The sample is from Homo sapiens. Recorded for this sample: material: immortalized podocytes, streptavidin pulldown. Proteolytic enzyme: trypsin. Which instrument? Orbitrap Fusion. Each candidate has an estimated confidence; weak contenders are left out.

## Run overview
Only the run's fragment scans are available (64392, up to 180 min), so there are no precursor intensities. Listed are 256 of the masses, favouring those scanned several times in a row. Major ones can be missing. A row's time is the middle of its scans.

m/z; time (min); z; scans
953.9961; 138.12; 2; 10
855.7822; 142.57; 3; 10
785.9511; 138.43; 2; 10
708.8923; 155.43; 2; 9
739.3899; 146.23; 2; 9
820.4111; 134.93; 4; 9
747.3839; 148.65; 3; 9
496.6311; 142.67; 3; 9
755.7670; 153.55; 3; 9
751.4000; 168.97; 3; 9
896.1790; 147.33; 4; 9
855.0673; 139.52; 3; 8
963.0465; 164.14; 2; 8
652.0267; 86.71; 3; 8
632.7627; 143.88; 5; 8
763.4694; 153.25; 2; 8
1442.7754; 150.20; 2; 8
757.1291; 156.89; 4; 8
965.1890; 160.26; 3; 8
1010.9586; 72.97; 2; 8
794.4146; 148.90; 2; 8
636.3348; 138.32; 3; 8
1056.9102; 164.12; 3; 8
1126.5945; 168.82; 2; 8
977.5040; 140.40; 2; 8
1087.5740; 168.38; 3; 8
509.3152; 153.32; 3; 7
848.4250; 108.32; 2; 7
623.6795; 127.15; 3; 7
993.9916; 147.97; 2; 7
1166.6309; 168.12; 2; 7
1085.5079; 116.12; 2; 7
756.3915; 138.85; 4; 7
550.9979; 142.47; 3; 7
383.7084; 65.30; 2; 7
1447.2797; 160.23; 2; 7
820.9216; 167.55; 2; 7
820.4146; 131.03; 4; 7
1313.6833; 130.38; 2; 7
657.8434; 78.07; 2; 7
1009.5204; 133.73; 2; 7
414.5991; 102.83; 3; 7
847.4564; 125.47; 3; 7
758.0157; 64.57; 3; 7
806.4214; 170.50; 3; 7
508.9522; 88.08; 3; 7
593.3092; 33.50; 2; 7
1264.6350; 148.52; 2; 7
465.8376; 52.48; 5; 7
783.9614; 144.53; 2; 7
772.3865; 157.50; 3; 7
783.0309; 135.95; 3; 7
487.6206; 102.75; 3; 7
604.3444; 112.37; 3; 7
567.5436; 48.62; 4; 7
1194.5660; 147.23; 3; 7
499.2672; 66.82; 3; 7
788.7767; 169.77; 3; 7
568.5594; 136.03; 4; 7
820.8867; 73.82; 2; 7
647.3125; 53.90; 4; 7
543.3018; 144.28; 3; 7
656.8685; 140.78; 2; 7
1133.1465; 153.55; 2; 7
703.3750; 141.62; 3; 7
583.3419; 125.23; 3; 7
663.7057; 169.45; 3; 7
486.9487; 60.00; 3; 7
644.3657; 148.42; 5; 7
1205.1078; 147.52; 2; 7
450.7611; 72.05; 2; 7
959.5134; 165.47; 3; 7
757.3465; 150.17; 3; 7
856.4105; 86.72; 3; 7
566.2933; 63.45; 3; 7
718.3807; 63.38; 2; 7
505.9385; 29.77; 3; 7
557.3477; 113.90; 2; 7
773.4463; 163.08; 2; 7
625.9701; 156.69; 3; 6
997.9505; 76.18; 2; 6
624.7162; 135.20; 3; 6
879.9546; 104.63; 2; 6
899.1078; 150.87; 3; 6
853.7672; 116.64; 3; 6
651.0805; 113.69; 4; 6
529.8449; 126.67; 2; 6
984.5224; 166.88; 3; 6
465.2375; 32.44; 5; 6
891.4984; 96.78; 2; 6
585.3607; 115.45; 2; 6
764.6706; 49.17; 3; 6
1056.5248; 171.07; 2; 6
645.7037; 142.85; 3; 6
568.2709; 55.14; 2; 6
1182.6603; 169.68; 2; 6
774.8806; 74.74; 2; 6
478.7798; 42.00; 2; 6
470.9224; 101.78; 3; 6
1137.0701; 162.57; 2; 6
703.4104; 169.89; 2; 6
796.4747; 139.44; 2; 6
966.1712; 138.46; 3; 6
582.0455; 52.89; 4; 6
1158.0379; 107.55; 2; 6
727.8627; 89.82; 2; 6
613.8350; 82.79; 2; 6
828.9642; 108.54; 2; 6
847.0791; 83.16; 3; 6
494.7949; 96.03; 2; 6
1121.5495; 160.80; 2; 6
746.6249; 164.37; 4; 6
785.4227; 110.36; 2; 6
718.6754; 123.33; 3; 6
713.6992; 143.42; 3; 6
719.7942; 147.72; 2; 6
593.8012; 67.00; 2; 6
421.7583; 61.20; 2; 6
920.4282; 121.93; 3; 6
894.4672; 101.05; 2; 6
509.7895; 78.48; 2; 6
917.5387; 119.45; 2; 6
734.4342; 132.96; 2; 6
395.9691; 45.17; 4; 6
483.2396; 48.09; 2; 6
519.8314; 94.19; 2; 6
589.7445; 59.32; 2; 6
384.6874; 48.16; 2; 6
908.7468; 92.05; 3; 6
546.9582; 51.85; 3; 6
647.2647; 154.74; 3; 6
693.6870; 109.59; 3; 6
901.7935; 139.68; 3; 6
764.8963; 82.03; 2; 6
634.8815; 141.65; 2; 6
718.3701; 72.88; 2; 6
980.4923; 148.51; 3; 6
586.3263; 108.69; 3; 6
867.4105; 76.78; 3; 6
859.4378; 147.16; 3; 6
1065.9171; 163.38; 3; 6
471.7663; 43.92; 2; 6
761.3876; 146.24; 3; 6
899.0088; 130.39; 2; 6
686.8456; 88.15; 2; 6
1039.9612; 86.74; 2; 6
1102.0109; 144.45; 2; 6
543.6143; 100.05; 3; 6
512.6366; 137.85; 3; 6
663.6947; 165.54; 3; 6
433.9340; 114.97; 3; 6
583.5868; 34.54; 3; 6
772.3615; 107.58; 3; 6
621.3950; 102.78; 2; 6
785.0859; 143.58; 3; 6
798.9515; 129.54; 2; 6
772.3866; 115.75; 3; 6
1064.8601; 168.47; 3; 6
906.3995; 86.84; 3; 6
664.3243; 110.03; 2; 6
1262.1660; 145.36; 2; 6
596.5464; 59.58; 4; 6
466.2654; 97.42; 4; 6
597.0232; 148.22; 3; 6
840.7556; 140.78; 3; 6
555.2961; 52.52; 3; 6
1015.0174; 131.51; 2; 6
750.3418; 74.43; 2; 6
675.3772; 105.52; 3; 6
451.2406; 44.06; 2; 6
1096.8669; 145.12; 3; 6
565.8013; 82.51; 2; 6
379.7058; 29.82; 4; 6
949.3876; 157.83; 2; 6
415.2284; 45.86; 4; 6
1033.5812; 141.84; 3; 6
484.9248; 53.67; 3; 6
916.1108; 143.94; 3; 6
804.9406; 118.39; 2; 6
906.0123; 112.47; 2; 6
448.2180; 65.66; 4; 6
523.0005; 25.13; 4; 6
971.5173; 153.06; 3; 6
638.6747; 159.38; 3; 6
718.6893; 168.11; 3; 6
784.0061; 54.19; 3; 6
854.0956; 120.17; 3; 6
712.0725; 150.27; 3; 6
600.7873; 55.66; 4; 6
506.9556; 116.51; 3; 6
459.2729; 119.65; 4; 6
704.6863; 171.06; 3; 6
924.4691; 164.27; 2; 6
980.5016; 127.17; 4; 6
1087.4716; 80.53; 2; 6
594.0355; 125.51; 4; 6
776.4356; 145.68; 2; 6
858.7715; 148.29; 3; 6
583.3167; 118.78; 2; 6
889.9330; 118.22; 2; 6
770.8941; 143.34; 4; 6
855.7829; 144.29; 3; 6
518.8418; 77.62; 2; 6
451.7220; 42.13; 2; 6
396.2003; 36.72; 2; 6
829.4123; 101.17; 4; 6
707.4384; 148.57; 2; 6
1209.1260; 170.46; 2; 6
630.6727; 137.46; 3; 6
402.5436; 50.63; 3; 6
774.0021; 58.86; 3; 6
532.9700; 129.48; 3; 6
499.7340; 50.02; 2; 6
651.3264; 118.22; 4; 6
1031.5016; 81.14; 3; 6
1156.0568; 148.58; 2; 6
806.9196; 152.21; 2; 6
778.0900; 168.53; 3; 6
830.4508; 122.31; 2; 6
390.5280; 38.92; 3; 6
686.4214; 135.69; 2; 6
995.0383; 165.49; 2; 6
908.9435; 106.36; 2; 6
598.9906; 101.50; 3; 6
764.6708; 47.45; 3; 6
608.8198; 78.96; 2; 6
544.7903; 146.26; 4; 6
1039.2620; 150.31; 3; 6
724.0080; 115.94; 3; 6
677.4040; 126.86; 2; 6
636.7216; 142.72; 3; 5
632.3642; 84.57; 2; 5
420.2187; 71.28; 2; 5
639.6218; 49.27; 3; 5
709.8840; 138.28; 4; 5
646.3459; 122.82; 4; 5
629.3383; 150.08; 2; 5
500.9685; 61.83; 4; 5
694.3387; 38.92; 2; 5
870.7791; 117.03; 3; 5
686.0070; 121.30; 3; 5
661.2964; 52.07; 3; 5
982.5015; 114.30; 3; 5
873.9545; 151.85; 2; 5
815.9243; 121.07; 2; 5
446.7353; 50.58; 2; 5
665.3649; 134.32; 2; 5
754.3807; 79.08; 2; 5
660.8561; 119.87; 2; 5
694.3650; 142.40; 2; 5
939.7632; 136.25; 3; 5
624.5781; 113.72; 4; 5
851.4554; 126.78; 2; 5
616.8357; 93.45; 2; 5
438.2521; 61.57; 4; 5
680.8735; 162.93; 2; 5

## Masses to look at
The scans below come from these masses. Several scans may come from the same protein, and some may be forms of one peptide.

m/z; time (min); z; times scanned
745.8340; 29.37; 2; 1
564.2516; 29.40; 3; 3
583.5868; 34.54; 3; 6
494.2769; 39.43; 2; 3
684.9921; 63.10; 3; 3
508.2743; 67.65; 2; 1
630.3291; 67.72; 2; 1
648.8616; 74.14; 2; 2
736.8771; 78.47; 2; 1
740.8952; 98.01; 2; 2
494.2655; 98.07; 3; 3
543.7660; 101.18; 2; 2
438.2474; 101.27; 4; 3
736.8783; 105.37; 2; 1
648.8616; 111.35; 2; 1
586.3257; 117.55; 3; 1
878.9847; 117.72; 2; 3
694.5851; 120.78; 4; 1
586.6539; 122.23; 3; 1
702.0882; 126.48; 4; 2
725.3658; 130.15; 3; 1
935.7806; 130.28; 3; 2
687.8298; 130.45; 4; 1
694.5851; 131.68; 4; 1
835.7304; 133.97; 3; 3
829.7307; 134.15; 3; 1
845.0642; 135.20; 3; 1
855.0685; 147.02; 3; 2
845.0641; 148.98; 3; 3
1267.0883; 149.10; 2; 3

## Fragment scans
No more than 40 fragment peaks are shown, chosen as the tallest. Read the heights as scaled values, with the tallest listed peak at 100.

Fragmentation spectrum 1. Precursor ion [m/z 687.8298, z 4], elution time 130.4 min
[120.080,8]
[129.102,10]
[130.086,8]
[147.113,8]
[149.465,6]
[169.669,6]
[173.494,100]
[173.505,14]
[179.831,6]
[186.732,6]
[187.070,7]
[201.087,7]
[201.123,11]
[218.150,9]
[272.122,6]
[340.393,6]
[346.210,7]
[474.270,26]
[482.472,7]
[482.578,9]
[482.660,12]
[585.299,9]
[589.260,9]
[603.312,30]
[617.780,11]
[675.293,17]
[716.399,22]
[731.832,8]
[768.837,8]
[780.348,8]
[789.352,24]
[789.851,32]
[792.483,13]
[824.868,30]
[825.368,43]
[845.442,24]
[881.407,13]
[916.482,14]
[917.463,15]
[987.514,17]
Fragment matches: 129.102 y1-H2O; 130.086 y1-NH3; 147.113 y1; 201.087 int AE; 201.123 y2-NH3; 218.150 y2; 346.210 y4; 474.270 y6; 585.299 y7-H2O; 603.312 y7; 617.780 b11++; 675.293 b12++; 716.399 y8; 731.832 b13++; 780.348 b14-H2O++; 789.352 b14++; 789.851 b14++ isotope; 824.868 b15++; 825.368 b15++ isotope; 845.442 y9; 881.407 b16++; 916.482 y10; 987.514 y11
Proposed sequence: N[Deamidated]KSEDSTKDDIDLDALAAEIEGAGAAK 90%
From: Eukaryotic translation initiation factor 5B (EIF5B, O60841)

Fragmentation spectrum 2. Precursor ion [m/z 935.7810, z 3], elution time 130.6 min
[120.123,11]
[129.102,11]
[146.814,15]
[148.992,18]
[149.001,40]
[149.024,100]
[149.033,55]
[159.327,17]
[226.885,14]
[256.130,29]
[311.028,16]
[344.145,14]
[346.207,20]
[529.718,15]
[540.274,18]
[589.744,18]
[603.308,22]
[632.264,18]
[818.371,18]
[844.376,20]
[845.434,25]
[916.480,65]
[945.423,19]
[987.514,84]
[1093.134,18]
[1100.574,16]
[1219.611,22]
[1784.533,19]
Fragment matches: 129.102 y1-H2O; 344.145 int DDI; 346.207 y4; 589.744 b10++; 603.308 y7; 632.264 b5; 844.376 b15-H2O++; 845.434 y9; 916.480 y10; 945.423 b17++; 987.514 y11; 1100.574 y12
Proposed sequence: NK[Carboxymethyl]SEDSTKDDIDLDALAAEIEGAGAAK 20%; NKSEDSTK[Carboxymethyl]DDIDLDALAAEIEGAGAAK 15%
From: Eukaryotic translation initiation factor 5B (EIF5B, O60841), if the peptide is right

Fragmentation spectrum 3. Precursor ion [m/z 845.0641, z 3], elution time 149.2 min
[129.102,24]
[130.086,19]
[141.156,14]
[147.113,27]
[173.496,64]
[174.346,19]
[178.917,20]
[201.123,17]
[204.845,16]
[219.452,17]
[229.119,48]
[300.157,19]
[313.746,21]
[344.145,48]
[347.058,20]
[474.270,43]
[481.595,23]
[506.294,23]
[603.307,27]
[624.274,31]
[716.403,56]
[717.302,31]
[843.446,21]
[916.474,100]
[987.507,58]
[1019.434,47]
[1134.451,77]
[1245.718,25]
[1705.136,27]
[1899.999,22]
Fragment matches: 129.102 y1-H2O; 130.086 y1-NH3; 147.113 y1; 201.123 y2-NH3; 229.119 int DI; 300.157 int LDA; 344.145 int DDI; 474.270 y6; 603.307 y7; 624.274 b11++; 716.403 y8; 717.302 b13++; 916.474 y10; 987.507 y11; 1019.434 b9; 1134.451 b10
Proposed sequence: [Formyl]-SEDSTKDDIDLDALAAEIEGAGAAK 20%; S[Formyl]EDSTKDDIDLDALAAEIEGAGAAK 5%; SEDS[Formyl]TKDDIDLDALAAEIEGAGAAK 5%
From: Eukaryotic translation initiation factor 5B (EIF5B, O60841), if the peptide is right

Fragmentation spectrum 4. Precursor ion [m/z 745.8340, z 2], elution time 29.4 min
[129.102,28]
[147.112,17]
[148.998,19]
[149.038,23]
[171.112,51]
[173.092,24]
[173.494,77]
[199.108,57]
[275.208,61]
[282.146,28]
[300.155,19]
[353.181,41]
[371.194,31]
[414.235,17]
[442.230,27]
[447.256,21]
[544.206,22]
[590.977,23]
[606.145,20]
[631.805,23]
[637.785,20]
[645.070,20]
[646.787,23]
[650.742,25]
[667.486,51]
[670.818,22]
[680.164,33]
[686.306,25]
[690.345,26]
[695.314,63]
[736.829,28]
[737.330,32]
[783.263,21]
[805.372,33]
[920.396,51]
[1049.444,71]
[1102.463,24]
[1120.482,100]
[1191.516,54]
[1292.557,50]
Fragment matches: 129.102 y1-H2O; 147.112 y1; 171.112 a2; 173.092 int TA; 199.108 b2; 275.208 y2; 282.146 b3-H2O; 300.155 b3; 353.181 b4-H2O; 371.194 b4; 414.235 a5; 442.230 b5; 447.256 y4; 637.785 y12-H2O++; 646.787 y12++; 686.306 b7; 690.345 y6; 695.314 y13++; 736.829 parent-H2O++; 737.330 parent-NH3++; 805.372 y7; 920.396 y8; 1049.444 y9; 1102.463 y10-H2O; 1120.482 y10; 1191.516 y11; 1292.557 y12
Proposed sequence: TPTAAEDDNEGDKK 99%
From: Eukaryotic translation initiation factor 5B (EIF5B, O60841)

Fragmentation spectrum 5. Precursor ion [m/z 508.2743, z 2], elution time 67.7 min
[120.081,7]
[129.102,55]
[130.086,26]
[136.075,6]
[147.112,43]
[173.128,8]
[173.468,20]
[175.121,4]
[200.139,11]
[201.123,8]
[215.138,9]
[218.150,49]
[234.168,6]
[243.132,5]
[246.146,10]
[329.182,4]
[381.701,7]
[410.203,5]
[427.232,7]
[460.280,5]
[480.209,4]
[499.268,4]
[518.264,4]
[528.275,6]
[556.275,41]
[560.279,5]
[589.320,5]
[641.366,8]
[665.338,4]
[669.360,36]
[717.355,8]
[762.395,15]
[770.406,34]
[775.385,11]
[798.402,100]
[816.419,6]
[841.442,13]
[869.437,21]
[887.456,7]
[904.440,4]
Fragment matches: 129.102 y1-H2O; 130.086 y1-NH3; 147.112 y1; 200.139 y2-H2O; 201.123 y2-NH3; 218.150 y2; 329.182 y3-H2O; 410.203 b3-NH3; 427.232 b3; 460.280 y4; 499.268 parent-H2O++; 556.275 b4; 589.320 y5; 641.366 a5; 669.360 b5; 770.406 a6; 798.402 b6; 841.442 a7; 869.437 b7
Proposed sequence: [Formyl]-RLEELEAK 85%
From: Eukaryotic translation initiation factor 5B (EIF5B, O60841)

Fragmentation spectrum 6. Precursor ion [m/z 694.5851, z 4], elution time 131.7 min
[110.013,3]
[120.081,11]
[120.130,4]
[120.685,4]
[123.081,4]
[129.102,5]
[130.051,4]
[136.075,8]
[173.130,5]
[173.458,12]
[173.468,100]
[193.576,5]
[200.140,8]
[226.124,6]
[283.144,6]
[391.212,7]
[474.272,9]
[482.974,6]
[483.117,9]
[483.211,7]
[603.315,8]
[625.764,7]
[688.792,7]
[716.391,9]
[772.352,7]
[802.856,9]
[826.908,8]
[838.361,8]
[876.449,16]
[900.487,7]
Fragment matches: 129.102 y1-H2O; 136.075 b2++; 200.140 y2-H2O; 474.272 y6; 603.315 y7; 688.792 b12++; 716.391 y8; 802.856 b14++; 838.361 b15++
Proposed sequence: [Formyl]-NKSEDSTKDDIDLDALAAEIEGAGAAK 20%; NKSEDS[Formyl]TKDDIDLDALAAEIEGAGAAK 5%; NKS[Formyl]EDSTKDDIDLDALAAEIEGAGAAK 5%
From: Eukaryotic translation initiation factor 5B (EIF5B, O60841), if the peptide is right

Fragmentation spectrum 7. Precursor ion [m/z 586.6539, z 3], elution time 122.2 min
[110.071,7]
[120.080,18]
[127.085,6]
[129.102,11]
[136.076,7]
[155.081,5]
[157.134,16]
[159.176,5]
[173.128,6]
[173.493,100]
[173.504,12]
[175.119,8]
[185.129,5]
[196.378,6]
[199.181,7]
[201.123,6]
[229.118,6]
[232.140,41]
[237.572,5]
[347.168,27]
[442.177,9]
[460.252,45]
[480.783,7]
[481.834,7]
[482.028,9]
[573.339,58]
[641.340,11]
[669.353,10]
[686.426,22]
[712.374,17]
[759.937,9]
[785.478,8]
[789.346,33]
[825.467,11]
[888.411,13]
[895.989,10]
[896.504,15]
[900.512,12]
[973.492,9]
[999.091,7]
Fragment matches: 157.134 a2; 175.119 y1; 185.129 b2; 232.140 y2; 347.168 y3; 460.252 y4; 573.339 y5; 686.426 y6; 785.478 y7; 900.512 y8
Proposed sequence: ALPGM[Oxidation]GTTIDVILIN[Deamidated]GR 98%
From: Eukaryotic translation initiation factor 5B (EIF5B, O60841)

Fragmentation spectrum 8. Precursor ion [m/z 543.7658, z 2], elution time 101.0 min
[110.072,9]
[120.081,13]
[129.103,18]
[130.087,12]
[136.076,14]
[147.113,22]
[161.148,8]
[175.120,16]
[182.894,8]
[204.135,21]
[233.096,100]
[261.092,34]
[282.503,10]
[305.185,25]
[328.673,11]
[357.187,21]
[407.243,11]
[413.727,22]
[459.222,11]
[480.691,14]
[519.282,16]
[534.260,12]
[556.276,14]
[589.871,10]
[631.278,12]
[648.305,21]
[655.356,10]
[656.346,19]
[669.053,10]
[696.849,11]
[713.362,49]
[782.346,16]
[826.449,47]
Fragment matches: 110.072 imm. H; 129.103 y1-H2O; 130.087 y1-NH3; 147.113 y1; 204.135 y2; 233.096 a2; 261.092 b2; 305.185 y3; 328.673 y6++; 357.187 y7++; 407.243 int VLGH; 413.727 y8++; 519.282 y5; 656.346 y6; 713.362 y7; 782.346 b7; 826.449 y8
Proposed sequence: C[Carboxymethyl]VLGHVDTGK 99%
From: Eukaryotic translation initiation factor 5B (EIF5B, O60841)

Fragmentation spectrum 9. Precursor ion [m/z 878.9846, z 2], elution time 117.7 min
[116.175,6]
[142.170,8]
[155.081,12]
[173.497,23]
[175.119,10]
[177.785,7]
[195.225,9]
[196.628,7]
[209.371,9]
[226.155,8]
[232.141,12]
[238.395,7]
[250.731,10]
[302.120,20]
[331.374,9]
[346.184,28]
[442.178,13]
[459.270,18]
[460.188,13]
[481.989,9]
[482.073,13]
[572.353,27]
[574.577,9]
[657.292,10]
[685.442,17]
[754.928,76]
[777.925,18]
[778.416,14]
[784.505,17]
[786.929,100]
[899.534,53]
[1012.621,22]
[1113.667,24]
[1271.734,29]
Compared with scan 7, the neutral mass is about 0.99 Da lighter. The peaks in common include scan 7's y1 and y2. Moved by the same mass: scan 7's y3 to 346.184, y4 to 459.270, y5 to 572.353, y6 to 685.442, y7 to 784.505.
Fragment matches: 155.081 int PG; 175.119 y1; 232.141 y2; 302.120 int PGM[Oxidation]; 346.184 y3; 459.270 y4; 460.188 int PGM[Oxidation]GT; 572.353 y5; 685.442 y6; 754.928 y15-CH4SO++; 777.925 y15-H2O++; 778.416 y15-NH3++; 784.505 y7; 786.929 y15++; 899.534 y8; 1012.621 y9; 1113.667 y10; 1271.734 y12
Proposed sequence: ALPGM[Oxidation]GTTIDVILINGR 99%
From: Eukaryotic translation initiation factor 5B (EIF5B, O60841)

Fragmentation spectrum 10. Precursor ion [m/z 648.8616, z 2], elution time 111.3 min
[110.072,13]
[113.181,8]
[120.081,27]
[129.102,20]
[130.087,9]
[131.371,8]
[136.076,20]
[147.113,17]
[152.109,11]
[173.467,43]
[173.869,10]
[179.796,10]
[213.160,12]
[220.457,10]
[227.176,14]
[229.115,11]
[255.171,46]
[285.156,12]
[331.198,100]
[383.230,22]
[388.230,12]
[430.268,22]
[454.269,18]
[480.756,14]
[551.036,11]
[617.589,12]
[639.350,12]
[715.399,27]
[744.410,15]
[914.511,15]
Fragment matches: 129.102 y1-H2O; 130.087 y1-NH3; 147.113 y1; 227.176 a2; 255.171 b2; 285.156 int QGV; 331.198 y3; 383.230 b3; 430.268 y4; 454.269 b4; 639.350 b6; 715.399 y7
Proposed sequence: [Formyl]-LLQAQGVEVPSK 90%
From: Eukaryotic translation initiation factor 5B (EIF5B, O60841)

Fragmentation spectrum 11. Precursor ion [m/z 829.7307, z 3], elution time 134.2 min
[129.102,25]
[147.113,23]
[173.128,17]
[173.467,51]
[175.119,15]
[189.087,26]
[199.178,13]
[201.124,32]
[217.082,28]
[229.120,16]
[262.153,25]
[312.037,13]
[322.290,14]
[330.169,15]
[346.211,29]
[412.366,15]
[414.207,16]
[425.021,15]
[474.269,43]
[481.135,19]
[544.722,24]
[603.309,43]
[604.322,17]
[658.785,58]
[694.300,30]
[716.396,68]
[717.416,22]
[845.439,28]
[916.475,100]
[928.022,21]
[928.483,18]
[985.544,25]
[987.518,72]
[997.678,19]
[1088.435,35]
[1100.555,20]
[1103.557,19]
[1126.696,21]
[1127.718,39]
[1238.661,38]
Fragment matches: 129.102 y1-H2O; 147.113 y1; 189.087 a2; 201.124 y2-NH3; 217.082 b2; 229.120 y6-NH3++; 346.211 y4; 474.269 y6; 544.722 b10++; 603.309 y7; 658.785 b12++; 694.300 b13++; 716.396 y8; 845.439 y9; 916.475 y10; 987.518 y11; 1088.435 b10
Proposed sequence: SED[Dehydrated]STKDDIDLDALAAEIEGAGAAK 20%; SEDSTKDD[Dehydrated]IDLDALAAEIEGAGAAK 20%; SEDSTKDDID[Dehydrated]LDALAAEIEGAGAAK 20%; SEDSTKD[Dehydrated]DIDLDALAAEIEGAGAAK 15%
From: Eukaryotic translation initiation factor 5B (EIF5B, O60841), if the peptide is right

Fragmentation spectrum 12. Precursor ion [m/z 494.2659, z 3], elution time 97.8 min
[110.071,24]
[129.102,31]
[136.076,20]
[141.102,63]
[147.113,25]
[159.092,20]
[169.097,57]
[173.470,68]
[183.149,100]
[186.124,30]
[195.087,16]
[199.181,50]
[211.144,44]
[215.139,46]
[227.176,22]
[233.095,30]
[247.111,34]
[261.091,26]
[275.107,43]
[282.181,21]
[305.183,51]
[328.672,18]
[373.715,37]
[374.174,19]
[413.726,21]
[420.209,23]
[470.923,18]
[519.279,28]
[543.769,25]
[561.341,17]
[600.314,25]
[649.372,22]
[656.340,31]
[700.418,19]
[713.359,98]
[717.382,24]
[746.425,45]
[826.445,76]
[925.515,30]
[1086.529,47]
Compared with scan 8, the neutral mass is about 394.26 Da heavier. The peaks in common include that scan's y1, y3, y5, y6, y6++, y7, y8 and y8++.
Fragment matches: 110.071 imm. H; 129.102 y1-H2O; 141.102 a2; 147.113 y1; 169.097 b2; 183.149 int PI-CO; 186.124 y2-H2O; 195.087 int GH; 199.181 int II-CO; 211.144 int PI; 227.176 int II; 233.095 int C[Carboxymethyl]V-CO; 247.111 int IC[Carboxymethyl]-CO; 261.091 int C[Carboxymethyl]V; 275.107 int IC[Carboxymethyl]; 282.181 b3; 305.183 y3; 328.672 y6++; 374.174 int IC[Carboxymethyl]V; 413.726 y8++; 420.209 y4; 519.279 y5; 543.769 y10++; 600.314 y11++; 656.340 y6; 713.359 y7; 826.445 y8; 925.515 y9; 1086.529 y10
Proposed sequence: APIIC[Carboxymethyl]VLGHVDTGK 99%
From: Eukaryotic translation initiation factor 5B (EIF5B, O60841)

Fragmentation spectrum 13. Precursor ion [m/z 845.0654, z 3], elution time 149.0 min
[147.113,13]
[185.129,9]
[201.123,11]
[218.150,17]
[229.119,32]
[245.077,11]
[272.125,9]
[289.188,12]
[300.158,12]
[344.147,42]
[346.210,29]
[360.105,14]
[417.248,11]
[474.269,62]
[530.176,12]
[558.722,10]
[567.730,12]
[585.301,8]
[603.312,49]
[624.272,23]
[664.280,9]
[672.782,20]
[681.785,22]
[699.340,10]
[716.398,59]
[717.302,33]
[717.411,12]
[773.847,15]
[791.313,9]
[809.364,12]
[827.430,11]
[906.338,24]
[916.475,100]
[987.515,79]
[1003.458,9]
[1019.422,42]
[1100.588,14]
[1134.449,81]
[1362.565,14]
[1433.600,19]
Fragment matches: 147.113 y1; 185.129 int AL; 201.123 y2-NH3; 218.150 y2; 229.119 int DI; 245.077 b2; 272.125 int AAE; 289.188 y3; 300.158 int LDA; 344.147 int DDI; 346.210 y4; 360.105 b3; 417.248 y5; 474.269 y6; 530.176 b5-H2O; 558.722 b10-H2O++; 567.730 b10++; 585.301 y7-H2O; 603.312 y7; 624.272 b11++; 672.782 b12-H2O++; 681.785 b12++; 716.398 y8; 717.302 b13++; 773.847 b14++; 791.313 b7; 809.364 b15++; 827.430 y9-H2O; 906.338 b8; 916.475 y10; 987.515 y11; 1019.422 b9; 1134.449 b10; 1362.565 b12; 1433.600 b13
Proposed sequence: S[Formyl]EDSTKDDIDLDALAAEIEGAGAAK 45%; [Formyl]-SEDSTKDDIDLDALAAEIEGAGAAK 40%
From: Eukaryotic translation initiation factor 5B (EIF5B, O60841)

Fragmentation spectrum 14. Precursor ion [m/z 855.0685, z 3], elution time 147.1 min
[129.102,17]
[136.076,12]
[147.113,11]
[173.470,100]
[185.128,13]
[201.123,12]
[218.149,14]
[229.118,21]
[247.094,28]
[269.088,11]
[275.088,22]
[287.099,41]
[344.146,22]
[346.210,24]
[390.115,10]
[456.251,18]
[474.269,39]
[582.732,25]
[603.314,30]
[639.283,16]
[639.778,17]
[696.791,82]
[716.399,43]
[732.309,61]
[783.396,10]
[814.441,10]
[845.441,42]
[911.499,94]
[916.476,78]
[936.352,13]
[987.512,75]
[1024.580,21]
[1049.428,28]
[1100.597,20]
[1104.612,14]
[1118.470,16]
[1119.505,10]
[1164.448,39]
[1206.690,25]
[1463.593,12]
Fragment matches: no assignments
Proposed sequence: no peptide assigned

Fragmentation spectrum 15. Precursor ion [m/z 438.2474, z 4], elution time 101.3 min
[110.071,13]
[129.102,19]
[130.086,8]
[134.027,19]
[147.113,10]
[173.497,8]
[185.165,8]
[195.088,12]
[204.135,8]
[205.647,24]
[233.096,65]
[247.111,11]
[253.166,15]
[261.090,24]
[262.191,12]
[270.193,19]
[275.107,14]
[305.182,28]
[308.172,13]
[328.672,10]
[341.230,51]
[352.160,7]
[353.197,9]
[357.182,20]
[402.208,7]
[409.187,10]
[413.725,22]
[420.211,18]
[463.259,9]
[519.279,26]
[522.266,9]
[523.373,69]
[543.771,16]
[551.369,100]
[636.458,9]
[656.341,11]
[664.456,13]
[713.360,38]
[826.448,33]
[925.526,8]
Compared with scan 12, this peptide measures about 269.18 Da heavier. Recurring here: scan 12's y5, y6, y6++, y7, y8, y8++, y9 and y10++. Moved by the same mass: scan 12's b3 to 551.369 (b5 here).
Fragment matches: 110.071 imm. H; 129.102 y1-H2O; 130.086 y1-NH3; 147.113 y1; 195.088 int GH; 204.135 y2; 233.096 int C[Carboxymethyl]V-CO; 247.111 int IC[Carboxymethyl]-CO; 253.166 b2-NH3; 261.090 int C[Carboxymethyl]V; 270.193 b2; 275.107 int IC[Carboxymethyl]; 305.182 y3; 308.172 int LGH; 328.672 y6++; 341.230 b3; 352.160 int HVD; 357.182 y7++; 409.187 int GHVD; 413.725 y8++; 420.211 y4; 463.259 y9++; 519.279 y5; 523.373 a5; 543.771 y10++; 551.369 b5; 636.458 a6; 656.341 y6; 664.456 b6; 713.360 y7; 826.448 y8; 925.526 y9
Proposed sequence: LRAPIIC[Carboxymethyl]VLGHVDTGK 99%
From: Eukaryotic translation initiation factor 5B (EIF5B, O60841)

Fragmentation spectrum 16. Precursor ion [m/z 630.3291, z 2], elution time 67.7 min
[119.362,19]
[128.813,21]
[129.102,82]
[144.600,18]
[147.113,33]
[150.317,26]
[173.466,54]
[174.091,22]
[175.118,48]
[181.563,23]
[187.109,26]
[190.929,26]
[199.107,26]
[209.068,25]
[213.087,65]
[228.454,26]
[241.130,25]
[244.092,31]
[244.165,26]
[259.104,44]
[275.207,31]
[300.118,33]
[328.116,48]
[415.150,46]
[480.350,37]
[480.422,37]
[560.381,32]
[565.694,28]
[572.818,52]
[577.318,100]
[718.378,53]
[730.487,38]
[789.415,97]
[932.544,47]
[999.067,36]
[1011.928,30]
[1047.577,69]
Fragment matches: 129.102 y1-H2O; 147.113 y1; 213.087 b2; 275.207 y2; 300.118 a3; 328.116 b3; 415.150 b4; 560.381 y5; 572.818 y11++; 730.487 y7; 932.544 y9; 1047.577 y10
Proposed sequence: [Formyl]-SPDSDVAATLKK 55%; S[Formyl]PDSDVAATLKK 35%
From: Eukaryotic translation initiation factor 5B (EIF5B, O60841)

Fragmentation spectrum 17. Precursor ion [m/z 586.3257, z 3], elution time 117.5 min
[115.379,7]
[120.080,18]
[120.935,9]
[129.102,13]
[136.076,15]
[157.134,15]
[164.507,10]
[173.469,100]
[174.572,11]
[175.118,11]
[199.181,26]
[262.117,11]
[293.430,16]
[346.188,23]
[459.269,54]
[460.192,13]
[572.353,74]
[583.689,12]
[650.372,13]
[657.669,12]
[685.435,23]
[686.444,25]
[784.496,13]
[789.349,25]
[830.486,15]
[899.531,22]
Same neutral mass as scan 9, at another charge and at about the same time. The peaks in common include scan 9's y1, y3, y4, y5, y6, y7 and y8.
Fragment matches: 157.134 a2; 175.118 y1; 346.188 y3; 459.269 y4; 572.353 y5; 685.435 y6; 784.496 y7; 899.531 y8
Proposed sequence: ALPGM[Oxidation]GTTIDVILINGR 90%
From: Eukaryotic translation initiation factor 5B (EIF5B, O60841)

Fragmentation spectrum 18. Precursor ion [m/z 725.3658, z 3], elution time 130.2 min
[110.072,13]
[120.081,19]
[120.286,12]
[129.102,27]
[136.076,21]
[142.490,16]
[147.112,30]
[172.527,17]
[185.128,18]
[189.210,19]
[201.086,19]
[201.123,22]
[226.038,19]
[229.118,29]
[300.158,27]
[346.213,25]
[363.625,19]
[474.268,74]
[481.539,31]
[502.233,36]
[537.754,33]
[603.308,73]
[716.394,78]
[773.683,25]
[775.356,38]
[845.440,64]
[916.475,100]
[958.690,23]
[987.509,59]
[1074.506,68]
Relative to scan 1, the neutral mass is about 574.21 Da lighter. Shared peaks include scan 1's y1, y4, y6, y7, y8, y9, y10 and y11. Moved by the same mass, divided by the ion's charge: that scan's b14++ to 502.233 (b9++ here), b15++ to 537.754 (b10++ here).
Fragment matches: 129.102 y1-H2O; 147.112 y1; 185.128 int AL; 201.086 int AE; 201.123 y2-NH3; 229.118 int DI; 300.158 b3-NH3; 346.213 y4; 474.268 y6; 502.233 b9++; 537.754 b10++; 603.308 y7; 716.394 y8; 775.356 b7; 845.440 y9; 916.475 y10; 987.509 y11; 1074.506 b10
Proposed sequence: STKDDIDLDALAAEIEGAGAAK 99%
From: Eukaryotic translation initiation factor 5B (EIF5B, O60841)

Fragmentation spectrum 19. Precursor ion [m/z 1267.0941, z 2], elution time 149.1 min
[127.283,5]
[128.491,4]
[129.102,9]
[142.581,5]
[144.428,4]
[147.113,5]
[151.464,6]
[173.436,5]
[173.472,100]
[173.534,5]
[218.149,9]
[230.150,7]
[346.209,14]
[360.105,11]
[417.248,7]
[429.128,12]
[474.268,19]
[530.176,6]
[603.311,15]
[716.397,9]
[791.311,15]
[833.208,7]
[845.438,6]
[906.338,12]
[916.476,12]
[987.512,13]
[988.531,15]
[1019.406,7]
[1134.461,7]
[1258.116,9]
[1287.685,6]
Compared with scan 18, this peptide measures about 359.10 Da heavier. Shared peaks include that scan's y1, y4, y6, y7, y8, y9, y10 and y11.
Fragment matches: 129.102 y1-H2O; 147.113 y1; 218.149 y2; 230.150 int TK; 346.209 y4; 360.105 b3; 417.248 y5; 429.128 b4-H2O; 474.268 y6; 530.176 b5-H2O; 603.311 y7; 716.397 y8; 791.311 b7; 845.438 y9; 906.338 b8; 916.476 y10; 987.512 y11
Proposed sequence: [Formyl]-SEDSTKDDIDLDALAAEIEGAGAAK 80%; S[Formyl]EDSTKDDIDLDALAAEIEGAGAAK 5%
From: Eukaryotic translation initiation factor 5B (EIF5B, O60841)

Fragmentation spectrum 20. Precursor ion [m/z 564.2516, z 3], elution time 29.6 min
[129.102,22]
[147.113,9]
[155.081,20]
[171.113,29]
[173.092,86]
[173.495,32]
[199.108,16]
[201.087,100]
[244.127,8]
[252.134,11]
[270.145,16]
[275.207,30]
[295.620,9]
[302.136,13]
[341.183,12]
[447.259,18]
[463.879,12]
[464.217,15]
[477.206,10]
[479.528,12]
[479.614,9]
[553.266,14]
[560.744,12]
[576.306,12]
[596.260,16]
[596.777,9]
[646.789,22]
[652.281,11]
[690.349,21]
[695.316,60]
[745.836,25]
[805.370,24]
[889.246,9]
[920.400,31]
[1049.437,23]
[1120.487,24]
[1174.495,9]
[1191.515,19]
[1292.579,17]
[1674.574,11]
Relative to scan 4, the neutral mass is about 200.08 Da heavier. The peaks in common include scan 4's y7, y8, y9, y10, y11, y12, y12++ and y13++.
Fragment matches: 129.102 y1-H2O; 147.113 y1; 171.113 int TP-CO; 173.092 a2; 199.108 int TP; 201.087 b2; 252.134 int PTA-H2O; 270.145 int PTA; 275.207 y2; 302.136 b3; 341.183 int PTAA; 447.259 y4; 463.879 y13+++; 464.217 y13+++ isotope; 553.266 b6-H2O; 560.744 y10++; 576.306 y5; 596.260 y11++; 646.789 y12++; 690.349 y6; 695.316 y13++; 745.836 y14++; 805.370 y7; 920.400 y8; 1049.437 y9; 1120.487 y10; 1174.495 y11-NH3; 1191.515 y11; 1292.579 y12
Proposed sequence: AETPTAAEDDNEGDKK 99%
From: Eukaryotic translation initiation factor 5B (EIF5B, O60841)

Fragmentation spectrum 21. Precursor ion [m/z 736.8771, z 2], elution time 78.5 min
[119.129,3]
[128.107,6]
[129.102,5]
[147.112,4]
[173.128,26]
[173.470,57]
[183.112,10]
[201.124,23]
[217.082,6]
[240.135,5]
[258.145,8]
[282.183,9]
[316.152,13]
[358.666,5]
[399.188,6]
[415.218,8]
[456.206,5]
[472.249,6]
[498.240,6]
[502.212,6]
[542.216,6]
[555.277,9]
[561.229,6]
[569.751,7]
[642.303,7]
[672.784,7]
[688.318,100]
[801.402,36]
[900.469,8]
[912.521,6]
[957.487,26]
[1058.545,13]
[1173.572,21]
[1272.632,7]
Fragment matches: 129.102 y1-H2O; 147.112 y1; 173.128 a2; 183.112 b2-H2O; 201.124 b2; 217.082 int DT; 258.145 y2-H2O; 282.183 b3-H2O; 316.152 int TVD; 415.218 b4; 502.212 y4-H2O; 555.277 b6-H2O; 688.318 y6; 801.402 y7; 900.469 y8; 957.487 y9; 1058.545 y10; 1173.572 y11; 1272.632 y12
Proposed sequence: VTVDTGVIPAS[Formyl]EEK 85%
From: Eukaryotic translation initiation factor 5B (EIF5B, O60841)

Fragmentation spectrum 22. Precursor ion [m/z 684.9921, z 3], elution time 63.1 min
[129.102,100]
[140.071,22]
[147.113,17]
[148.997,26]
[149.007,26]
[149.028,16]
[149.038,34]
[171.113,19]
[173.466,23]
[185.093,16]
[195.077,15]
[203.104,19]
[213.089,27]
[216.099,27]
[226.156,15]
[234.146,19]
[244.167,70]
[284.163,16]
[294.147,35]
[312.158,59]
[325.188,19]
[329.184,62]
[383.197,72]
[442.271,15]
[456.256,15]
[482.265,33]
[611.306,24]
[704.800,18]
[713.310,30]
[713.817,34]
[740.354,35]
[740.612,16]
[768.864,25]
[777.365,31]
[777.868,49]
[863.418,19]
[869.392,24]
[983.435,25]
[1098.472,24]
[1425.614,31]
Fragment matches: 129.102 y1-H2O; 147.113 y1; 171.113 int VA; 203.104 a2; 213.089 b2-H2O; 226.156 int KP; 234.146 y2; 312.158 b3-H2O; 383.197 b4-H2O; 482.265 y4; 611.306 y5; 704.800 y12-NH3++; 713.310 y12++; 713.817 y12++ isotope; 740.354 y6; 777.365 y13++; 777.868 y13++ isotope; 869.392 y7; 983.435 y8; 1098.472 y9; 1425.614 y12
Proposed sequence: ETVAVKPTEN[Deamidated]NEEEFTSK 90%; ETVAVKPTENN[Deamidated]EEEFTSK 5%
From: Eukaryotic translation initiation factor 5B (EIF5B, O60841)

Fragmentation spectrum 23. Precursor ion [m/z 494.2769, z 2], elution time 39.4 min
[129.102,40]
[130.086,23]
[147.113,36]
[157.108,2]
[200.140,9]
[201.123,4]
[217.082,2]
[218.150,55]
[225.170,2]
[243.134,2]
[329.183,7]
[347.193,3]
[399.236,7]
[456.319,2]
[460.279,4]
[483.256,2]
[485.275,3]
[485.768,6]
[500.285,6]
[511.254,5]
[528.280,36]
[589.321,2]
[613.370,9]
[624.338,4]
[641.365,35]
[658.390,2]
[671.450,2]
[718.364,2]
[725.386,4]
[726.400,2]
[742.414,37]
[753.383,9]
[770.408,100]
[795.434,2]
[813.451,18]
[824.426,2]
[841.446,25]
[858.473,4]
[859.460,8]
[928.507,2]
Compared with scan 5, the neutral mass is about 27.99 Da lighter. The peaks in common include scan 5's y1, y2, y4 and y5. Moved by the same mass: that scan's b3 to 399.236, b4 to 528.280, b5 to 641.365, b6 to 770.408, b7 to 841.446.
Fragment matches: 129.102 y1-H2O; 130.086 y1-NH3; 147.113 y1; 200.140 y2-H2O; 201.123 y2-NH3; 218.150 y2; 243.134 int LE; 329.183 y3-H2O; 347.193 y3; 399.236 b3; 460.279 y4; 485.275 parent-H2O++; 485.768 parent-NH3++; 500.285 a4; 511.254 b4-NH3; 528.280 b4; 589.321 y5; 613.370 a5; 624.338 b5-NH3; 641.365 b5; 718.364 y6; 742.414 a6; 753.383 b6-NH3; 770.408 b6; 813.451 a7; 824.426 b7-NH3; 841.446 b7
Proposed sequence: RLEELEAK 99%
From: Eukaryotic translation initiation factor 5B (EIF5B, O60841)

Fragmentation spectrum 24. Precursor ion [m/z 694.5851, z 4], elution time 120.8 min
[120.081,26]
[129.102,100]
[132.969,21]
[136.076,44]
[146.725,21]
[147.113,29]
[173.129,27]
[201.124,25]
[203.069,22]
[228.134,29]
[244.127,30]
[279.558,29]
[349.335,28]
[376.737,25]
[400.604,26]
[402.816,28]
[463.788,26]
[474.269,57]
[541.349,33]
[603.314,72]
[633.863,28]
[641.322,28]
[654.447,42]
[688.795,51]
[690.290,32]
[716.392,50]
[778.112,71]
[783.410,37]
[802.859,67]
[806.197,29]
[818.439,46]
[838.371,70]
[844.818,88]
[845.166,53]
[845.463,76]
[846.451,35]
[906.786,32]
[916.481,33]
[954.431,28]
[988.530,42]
Fragment matches: 129.102 y1-H2O; 136.076 b2++; 147.113 y1; 201.124 y2-NH3; 474.269 y6; 603.314 y7; 688.795 b12++; 716.392 y8; 802.859 b14++; 838.371 b15++; 916.481 y10
Proposed sequence: [Formyl]-NKSEDSTKDDIDLDALAAEIEGAGAAK 25%
From: Eukaryotic translation initiation factor 5B (EIF5B, O60841), if the peptide is right

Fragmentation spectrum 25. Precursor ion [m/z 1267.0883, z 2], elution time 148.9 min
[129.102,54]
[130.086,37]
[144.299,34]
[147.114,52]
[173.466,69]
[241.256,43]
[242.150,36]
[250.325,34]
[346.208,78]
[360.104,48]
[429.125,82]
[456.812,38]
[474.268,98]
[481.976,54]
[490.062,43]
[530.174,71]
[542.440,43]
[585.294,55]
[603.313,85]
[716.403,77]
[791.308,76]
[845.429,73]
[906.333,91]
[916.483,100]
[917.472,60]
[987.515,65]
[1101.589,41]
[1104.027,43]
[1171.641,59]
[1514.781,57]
Relative to scan 18, this peptide measures about 359.09 Da heavier. The peaks in common include that scan's y1, y4, y6, y7, y8, y9, y10 and y11.
Fragment matches: 129.102 y1-H2O; 130.086 y1-NH3; 147.114 y1; 346.208 y4; 360.104 b3; 429.125 b4-H2O; 474.268 y6; 530.174 b5-H2O; 585.294 y7-H2O; 603.313 y7; 716.403 y8; 791.308 b7; 845.429 y9; 906.333 b8; 916.483 y10; 987.515 y11; 1171.641 y13; 1514.781 y16
Proposed sequence: [Formyl]-SEDSTKDDIDLDALAAEIEGAGAAK 90%
From: Eukaryotic translation initiation factor 5B (EIF5B, O60841)

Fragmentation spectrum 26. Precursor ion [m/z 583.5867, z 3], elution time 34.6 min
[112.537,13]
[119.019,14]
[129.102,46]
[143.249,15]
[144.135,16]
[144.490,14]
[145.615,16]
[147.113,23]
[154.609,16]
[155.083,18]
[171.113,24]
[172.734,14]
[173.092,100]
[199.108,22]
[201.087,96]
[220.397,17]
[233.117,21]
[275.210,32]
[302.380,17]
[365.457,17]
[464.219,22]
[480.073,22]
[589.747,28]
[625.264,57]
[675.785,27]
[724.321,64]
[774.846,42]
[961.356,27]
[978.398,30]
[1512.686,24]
Fragment matches: no assignments
Proposed sequence: unidentified

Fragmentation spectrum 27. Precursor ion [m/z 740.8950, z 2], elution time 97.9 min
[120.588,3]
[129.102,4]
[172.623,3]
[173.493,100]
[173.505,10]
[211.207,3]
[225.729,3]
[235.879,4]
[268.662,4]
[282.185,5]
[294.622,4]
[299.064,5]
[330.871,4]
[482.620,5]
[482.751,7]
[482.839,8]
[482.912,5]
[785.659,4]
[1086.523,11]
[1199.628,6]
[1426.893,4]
Fragment matches: 129.102 y1-H2O; 282.185 b3; 1086.523 y10; 1199.628 y11
Proposed sequence: APIIC[Carboxymethyl]VLGHVDTGK 60%
From: Eukaryotic translation initiation factor 5B (EIF5B, O60841), if the peptide is right

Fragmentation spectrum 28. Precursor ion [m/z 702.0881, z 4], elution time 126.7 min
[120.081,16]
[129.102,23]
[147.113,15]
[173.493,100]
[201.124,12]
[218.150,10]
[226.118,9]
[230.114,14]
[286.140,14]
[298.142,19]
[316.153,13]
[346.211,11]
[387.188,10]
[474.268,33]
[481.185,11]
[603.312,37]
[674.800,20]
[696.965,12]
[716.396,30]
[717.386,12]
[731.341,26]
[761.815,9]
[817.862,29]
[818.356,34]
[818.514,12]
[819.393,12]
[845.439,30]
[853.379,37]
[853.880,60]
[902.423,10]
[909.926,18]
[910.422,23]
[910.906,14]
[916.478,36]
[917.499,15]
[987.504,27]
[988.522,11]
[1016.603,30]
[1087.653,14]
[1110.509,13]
Fragment matches: no assignments
Proposed sequence: no reliable match

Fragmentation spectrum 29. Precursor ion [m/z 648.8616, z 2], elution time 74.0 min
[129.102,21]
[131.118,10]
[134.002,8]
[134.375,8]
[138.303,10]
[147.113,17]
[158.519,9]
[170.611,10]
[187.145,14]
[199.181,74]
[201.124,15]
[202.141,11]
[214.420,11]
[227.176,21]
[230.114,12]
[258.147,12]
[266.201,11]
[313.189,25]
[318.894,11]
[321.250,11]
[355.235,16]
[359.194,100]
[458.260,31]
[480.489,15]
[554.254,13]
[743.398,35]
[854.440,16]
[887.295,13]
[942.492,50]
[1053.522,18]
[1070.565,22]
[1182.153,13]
Fragment matches: 129.102 y1-H2O; 147.113 y1; 199.181 a2; 227.176 b2; 313.189 int LQA; 355.235 b3; 359.194 y3; 458.260 y4; 743.398 y7; 942.492 y9; 1053.522 y10-NH3
Proposed sequence: LLQAQGVEVPS[Formyl]K 90%
From: Eukaryotic translation initiation factor 5B (EIF5B, O60841)

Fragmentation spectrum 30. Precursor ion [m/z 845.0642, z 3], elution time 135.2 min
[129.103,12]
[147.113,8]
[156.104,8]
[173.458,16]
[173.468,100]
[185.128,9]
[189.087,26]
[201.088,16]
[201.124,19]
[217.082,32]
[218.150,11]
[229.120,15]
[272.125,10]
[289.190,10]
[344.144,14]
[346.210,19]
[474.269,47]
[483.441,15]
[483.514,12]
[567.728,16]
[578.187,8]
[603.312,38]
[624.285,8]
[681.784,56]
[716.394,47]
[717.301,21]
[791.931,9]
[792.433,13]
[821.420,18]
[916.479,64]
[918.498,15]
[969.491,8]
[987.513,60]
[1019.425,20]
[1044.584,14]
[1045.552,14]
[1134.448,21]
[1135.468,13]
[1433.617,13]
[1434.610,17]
Same neutral mass as scan 25, in a different charge state, but 14 min earlier. A modification may sit on another residue here, which would move the fragments between the two sites. Recurring here: that scan's y1, y4, y6, y7, y8, y10 and y11.
Fragment matches: 129.103 y1-H2O; 147.113 y1; 185.128 int AL; 189.087 a2; 201.088 int AE; 201.124 y2-NH3; 217.082 b2; 218.150 y2; 229.120 int DI; 272.125 int AAE; 289.190 y3; 346.210 y4; 474.269 y6; 567.728 b10++; 603.312 y7; 681.784 b12++; 716.394 y8; 717.301 b13++; 916.479 y10; 987.513 y11; 1019.425 b9; 1134.448 b10
Proposed sequence: SEDS[Formyl]TKDDIDLDALAAEIEGAGAAK 60%; SEDST[Formyl]KDDIDLDALAAEIEGAGAAK 20%
From: Eukaryotic translation initiation factor 5B (EIF5B, O60841), if the peptide is right

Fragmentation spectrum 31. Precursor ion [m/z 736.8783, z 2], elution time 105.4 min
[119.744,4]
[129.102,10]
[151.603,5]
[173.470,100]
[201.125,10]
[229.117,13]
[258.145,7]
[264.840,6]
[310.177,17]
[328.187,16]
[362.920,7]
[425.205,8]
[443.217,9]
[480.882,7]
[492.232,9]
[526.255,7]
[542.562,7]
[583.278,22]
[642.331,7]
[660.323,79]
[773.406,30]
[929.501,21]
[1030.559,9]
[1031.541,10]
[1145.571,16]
Fragment matches: 129.102 y1-H2O; 201.125 a2; 229.117 b2; 258.145 y2-H2O; 310.177 b3-H2O; 328.187 b3; 425.205 b4-H2O; 443.217 b4; 492.232 y4; 526.255 b5-H2O; 583.278 b6-H2O; 660.323 y6; 773.406 y7; 929.501 y9; 1030.559 y10; 1145.571 y11
Proposed sequence: [Formyl]-VTVDTGVIPASEEK 85%
From: Eukaryotic translation initiation factor 5B (EIF5B, O60841)

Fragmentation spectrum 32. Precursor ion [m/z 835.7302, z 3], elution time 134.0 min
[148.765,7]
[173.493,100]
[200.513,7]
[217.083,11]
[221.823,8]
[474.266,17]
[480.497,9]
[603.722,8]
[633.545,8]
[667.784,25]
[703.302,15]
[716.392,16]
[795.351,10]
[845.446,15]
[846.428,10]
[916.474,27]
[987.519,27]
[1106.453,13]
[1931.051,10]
Against scan 25, this peptide measures about 27.99 Da lighter. Recurring here: scan 25's y6, y8, y9, y10 and y11.
Fragment matches: 217.083 b2; 474.266 y6; 667.784 b12++; 703.302 b13++; 716.392 y8; 795.351 b15++; 845.446 y9; 916.474 y10; 987.519 y11; 1106.453 b10
Proposed sequence: SEDSTKDDIDLDALAAEIEGAGAAK 90%
From: Eukaryotic translation initiation factor 5B (EIF5B, O60841)

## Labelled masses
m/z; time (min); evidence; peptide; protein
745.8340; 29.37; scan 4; TPTAAEDDNEGDKK; EIF5B
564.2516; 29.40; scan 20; AETPTAAEDDNEGDKK; EIF5B
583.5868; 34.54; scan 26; unknown; -
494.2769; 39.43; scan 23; RLEELEAK; EIF5B
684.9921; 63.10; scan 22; ETVAVKPTEN[Deamidated]NEEEFTSK (site uncertain); EIF5B
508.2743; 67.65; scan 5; [Formyl]-RLEELEAK; EIF5B
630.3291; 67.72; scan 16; [Formyl]-SPDSDVAATLKK (site uncertain); EIF5B
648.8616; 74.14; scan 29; LLQAQGVEVPS[Formyl]K; EIF5B
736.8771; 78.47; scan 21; VTVDTGVIPAS[Formyl]EEK; EIF5B
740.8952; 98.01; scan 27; APIIC[Carboxymethyl]VLGHVDTGK (uncertain); EIF5B, if the peptide is right
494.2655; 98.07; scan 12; APIIC[Carboxymethyl]VLGHVDTGK; EIF5B
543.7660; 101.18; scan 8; C[Carboxymethyl]VLGHVDTGK; EIF5B
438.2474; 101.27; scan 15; LRAPIIC[Carboxymethyl]VLGHVDTGK; EIF5B
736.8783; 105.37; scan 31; [Formyl]-VTVDTGVIPASEEK; EIF5B
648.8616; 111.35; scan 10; [Formyl]-LLQAQGVEVPSK; EIF5B
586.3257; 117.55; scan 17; ALPGM[Oxidation]GTTIDVILINGR; EIF5B
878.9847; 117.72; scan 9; ALPGM[Oxidation]GTTIDVILINGR; EIF5B
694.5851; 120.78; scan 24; [Formyl]-NKSEDSTKDDIDLDALAAEIEGAGAAK (only a guess); EIF5B, if the peptide is right
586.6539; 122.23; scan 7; ALPGM[Oxidation]GTTIDVILIN[Deamidated]GR; EIF5B
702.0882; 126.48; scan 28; unknown; -
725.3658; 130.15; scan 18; STKDDIDLDALAAEIEGAGAAK; EIF5B
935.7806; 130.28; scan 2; NK[Carboxymethyl]SEDSTKDDIDLDALAAEIEGAGAAK (only a guess); EIF5B, if the peptide is right
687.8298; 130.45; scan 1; N[Deamidated]KSEDSTKDDIDLDALAAEIEGAGAAK; EIF5B
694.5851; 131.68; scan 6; [Formyl]-NKSEDSTKDDIDLDALAAEIEGAGAAK (only a guess); EIF5B, if the peptide is right
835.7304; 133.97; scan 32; SEDSTKDDIDLDALAAEIEGAGAAK; EIF5B
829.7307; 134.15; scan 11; SED[Dehydrated]STKDDIDLDALAAEIEGAGAAK (only a guess); EIF5B, if the peptide is right
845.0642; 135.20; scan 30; SEDS[Formyl]TKDDIDLDALAAEIEGAGAAK (uncertain); EIF5B, if the peptide is right
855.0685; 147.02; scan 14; unknown; -
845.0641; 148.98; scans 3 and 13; S[Formyl]EDSTKDDIDLDALAAEIEGAGAAK (site uncertain); EIF5B
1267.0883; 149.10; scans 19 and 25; [Formyl]-SEDSTKDDIDLDALAAEIEGAGAAK; EIF5B

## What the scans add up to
- Scans 1, 4, 5, 7, 8, 9, 10, 12, 13, 15, 16, 17, 18, 19, 20, 21, 22, 23, 25, 29, 31 and 32: 14 peptides of Eukaryotic translation initiation factor 5B (EIF5B, O60841). These scans cover residues 7-33, 77-94, 285-314, 368-375, 425-436, 629-644, 767-778 and 865-881 of its 1220 residues. Scans 2, 3, 6, 11, 24, 27 and 30 may belong here too.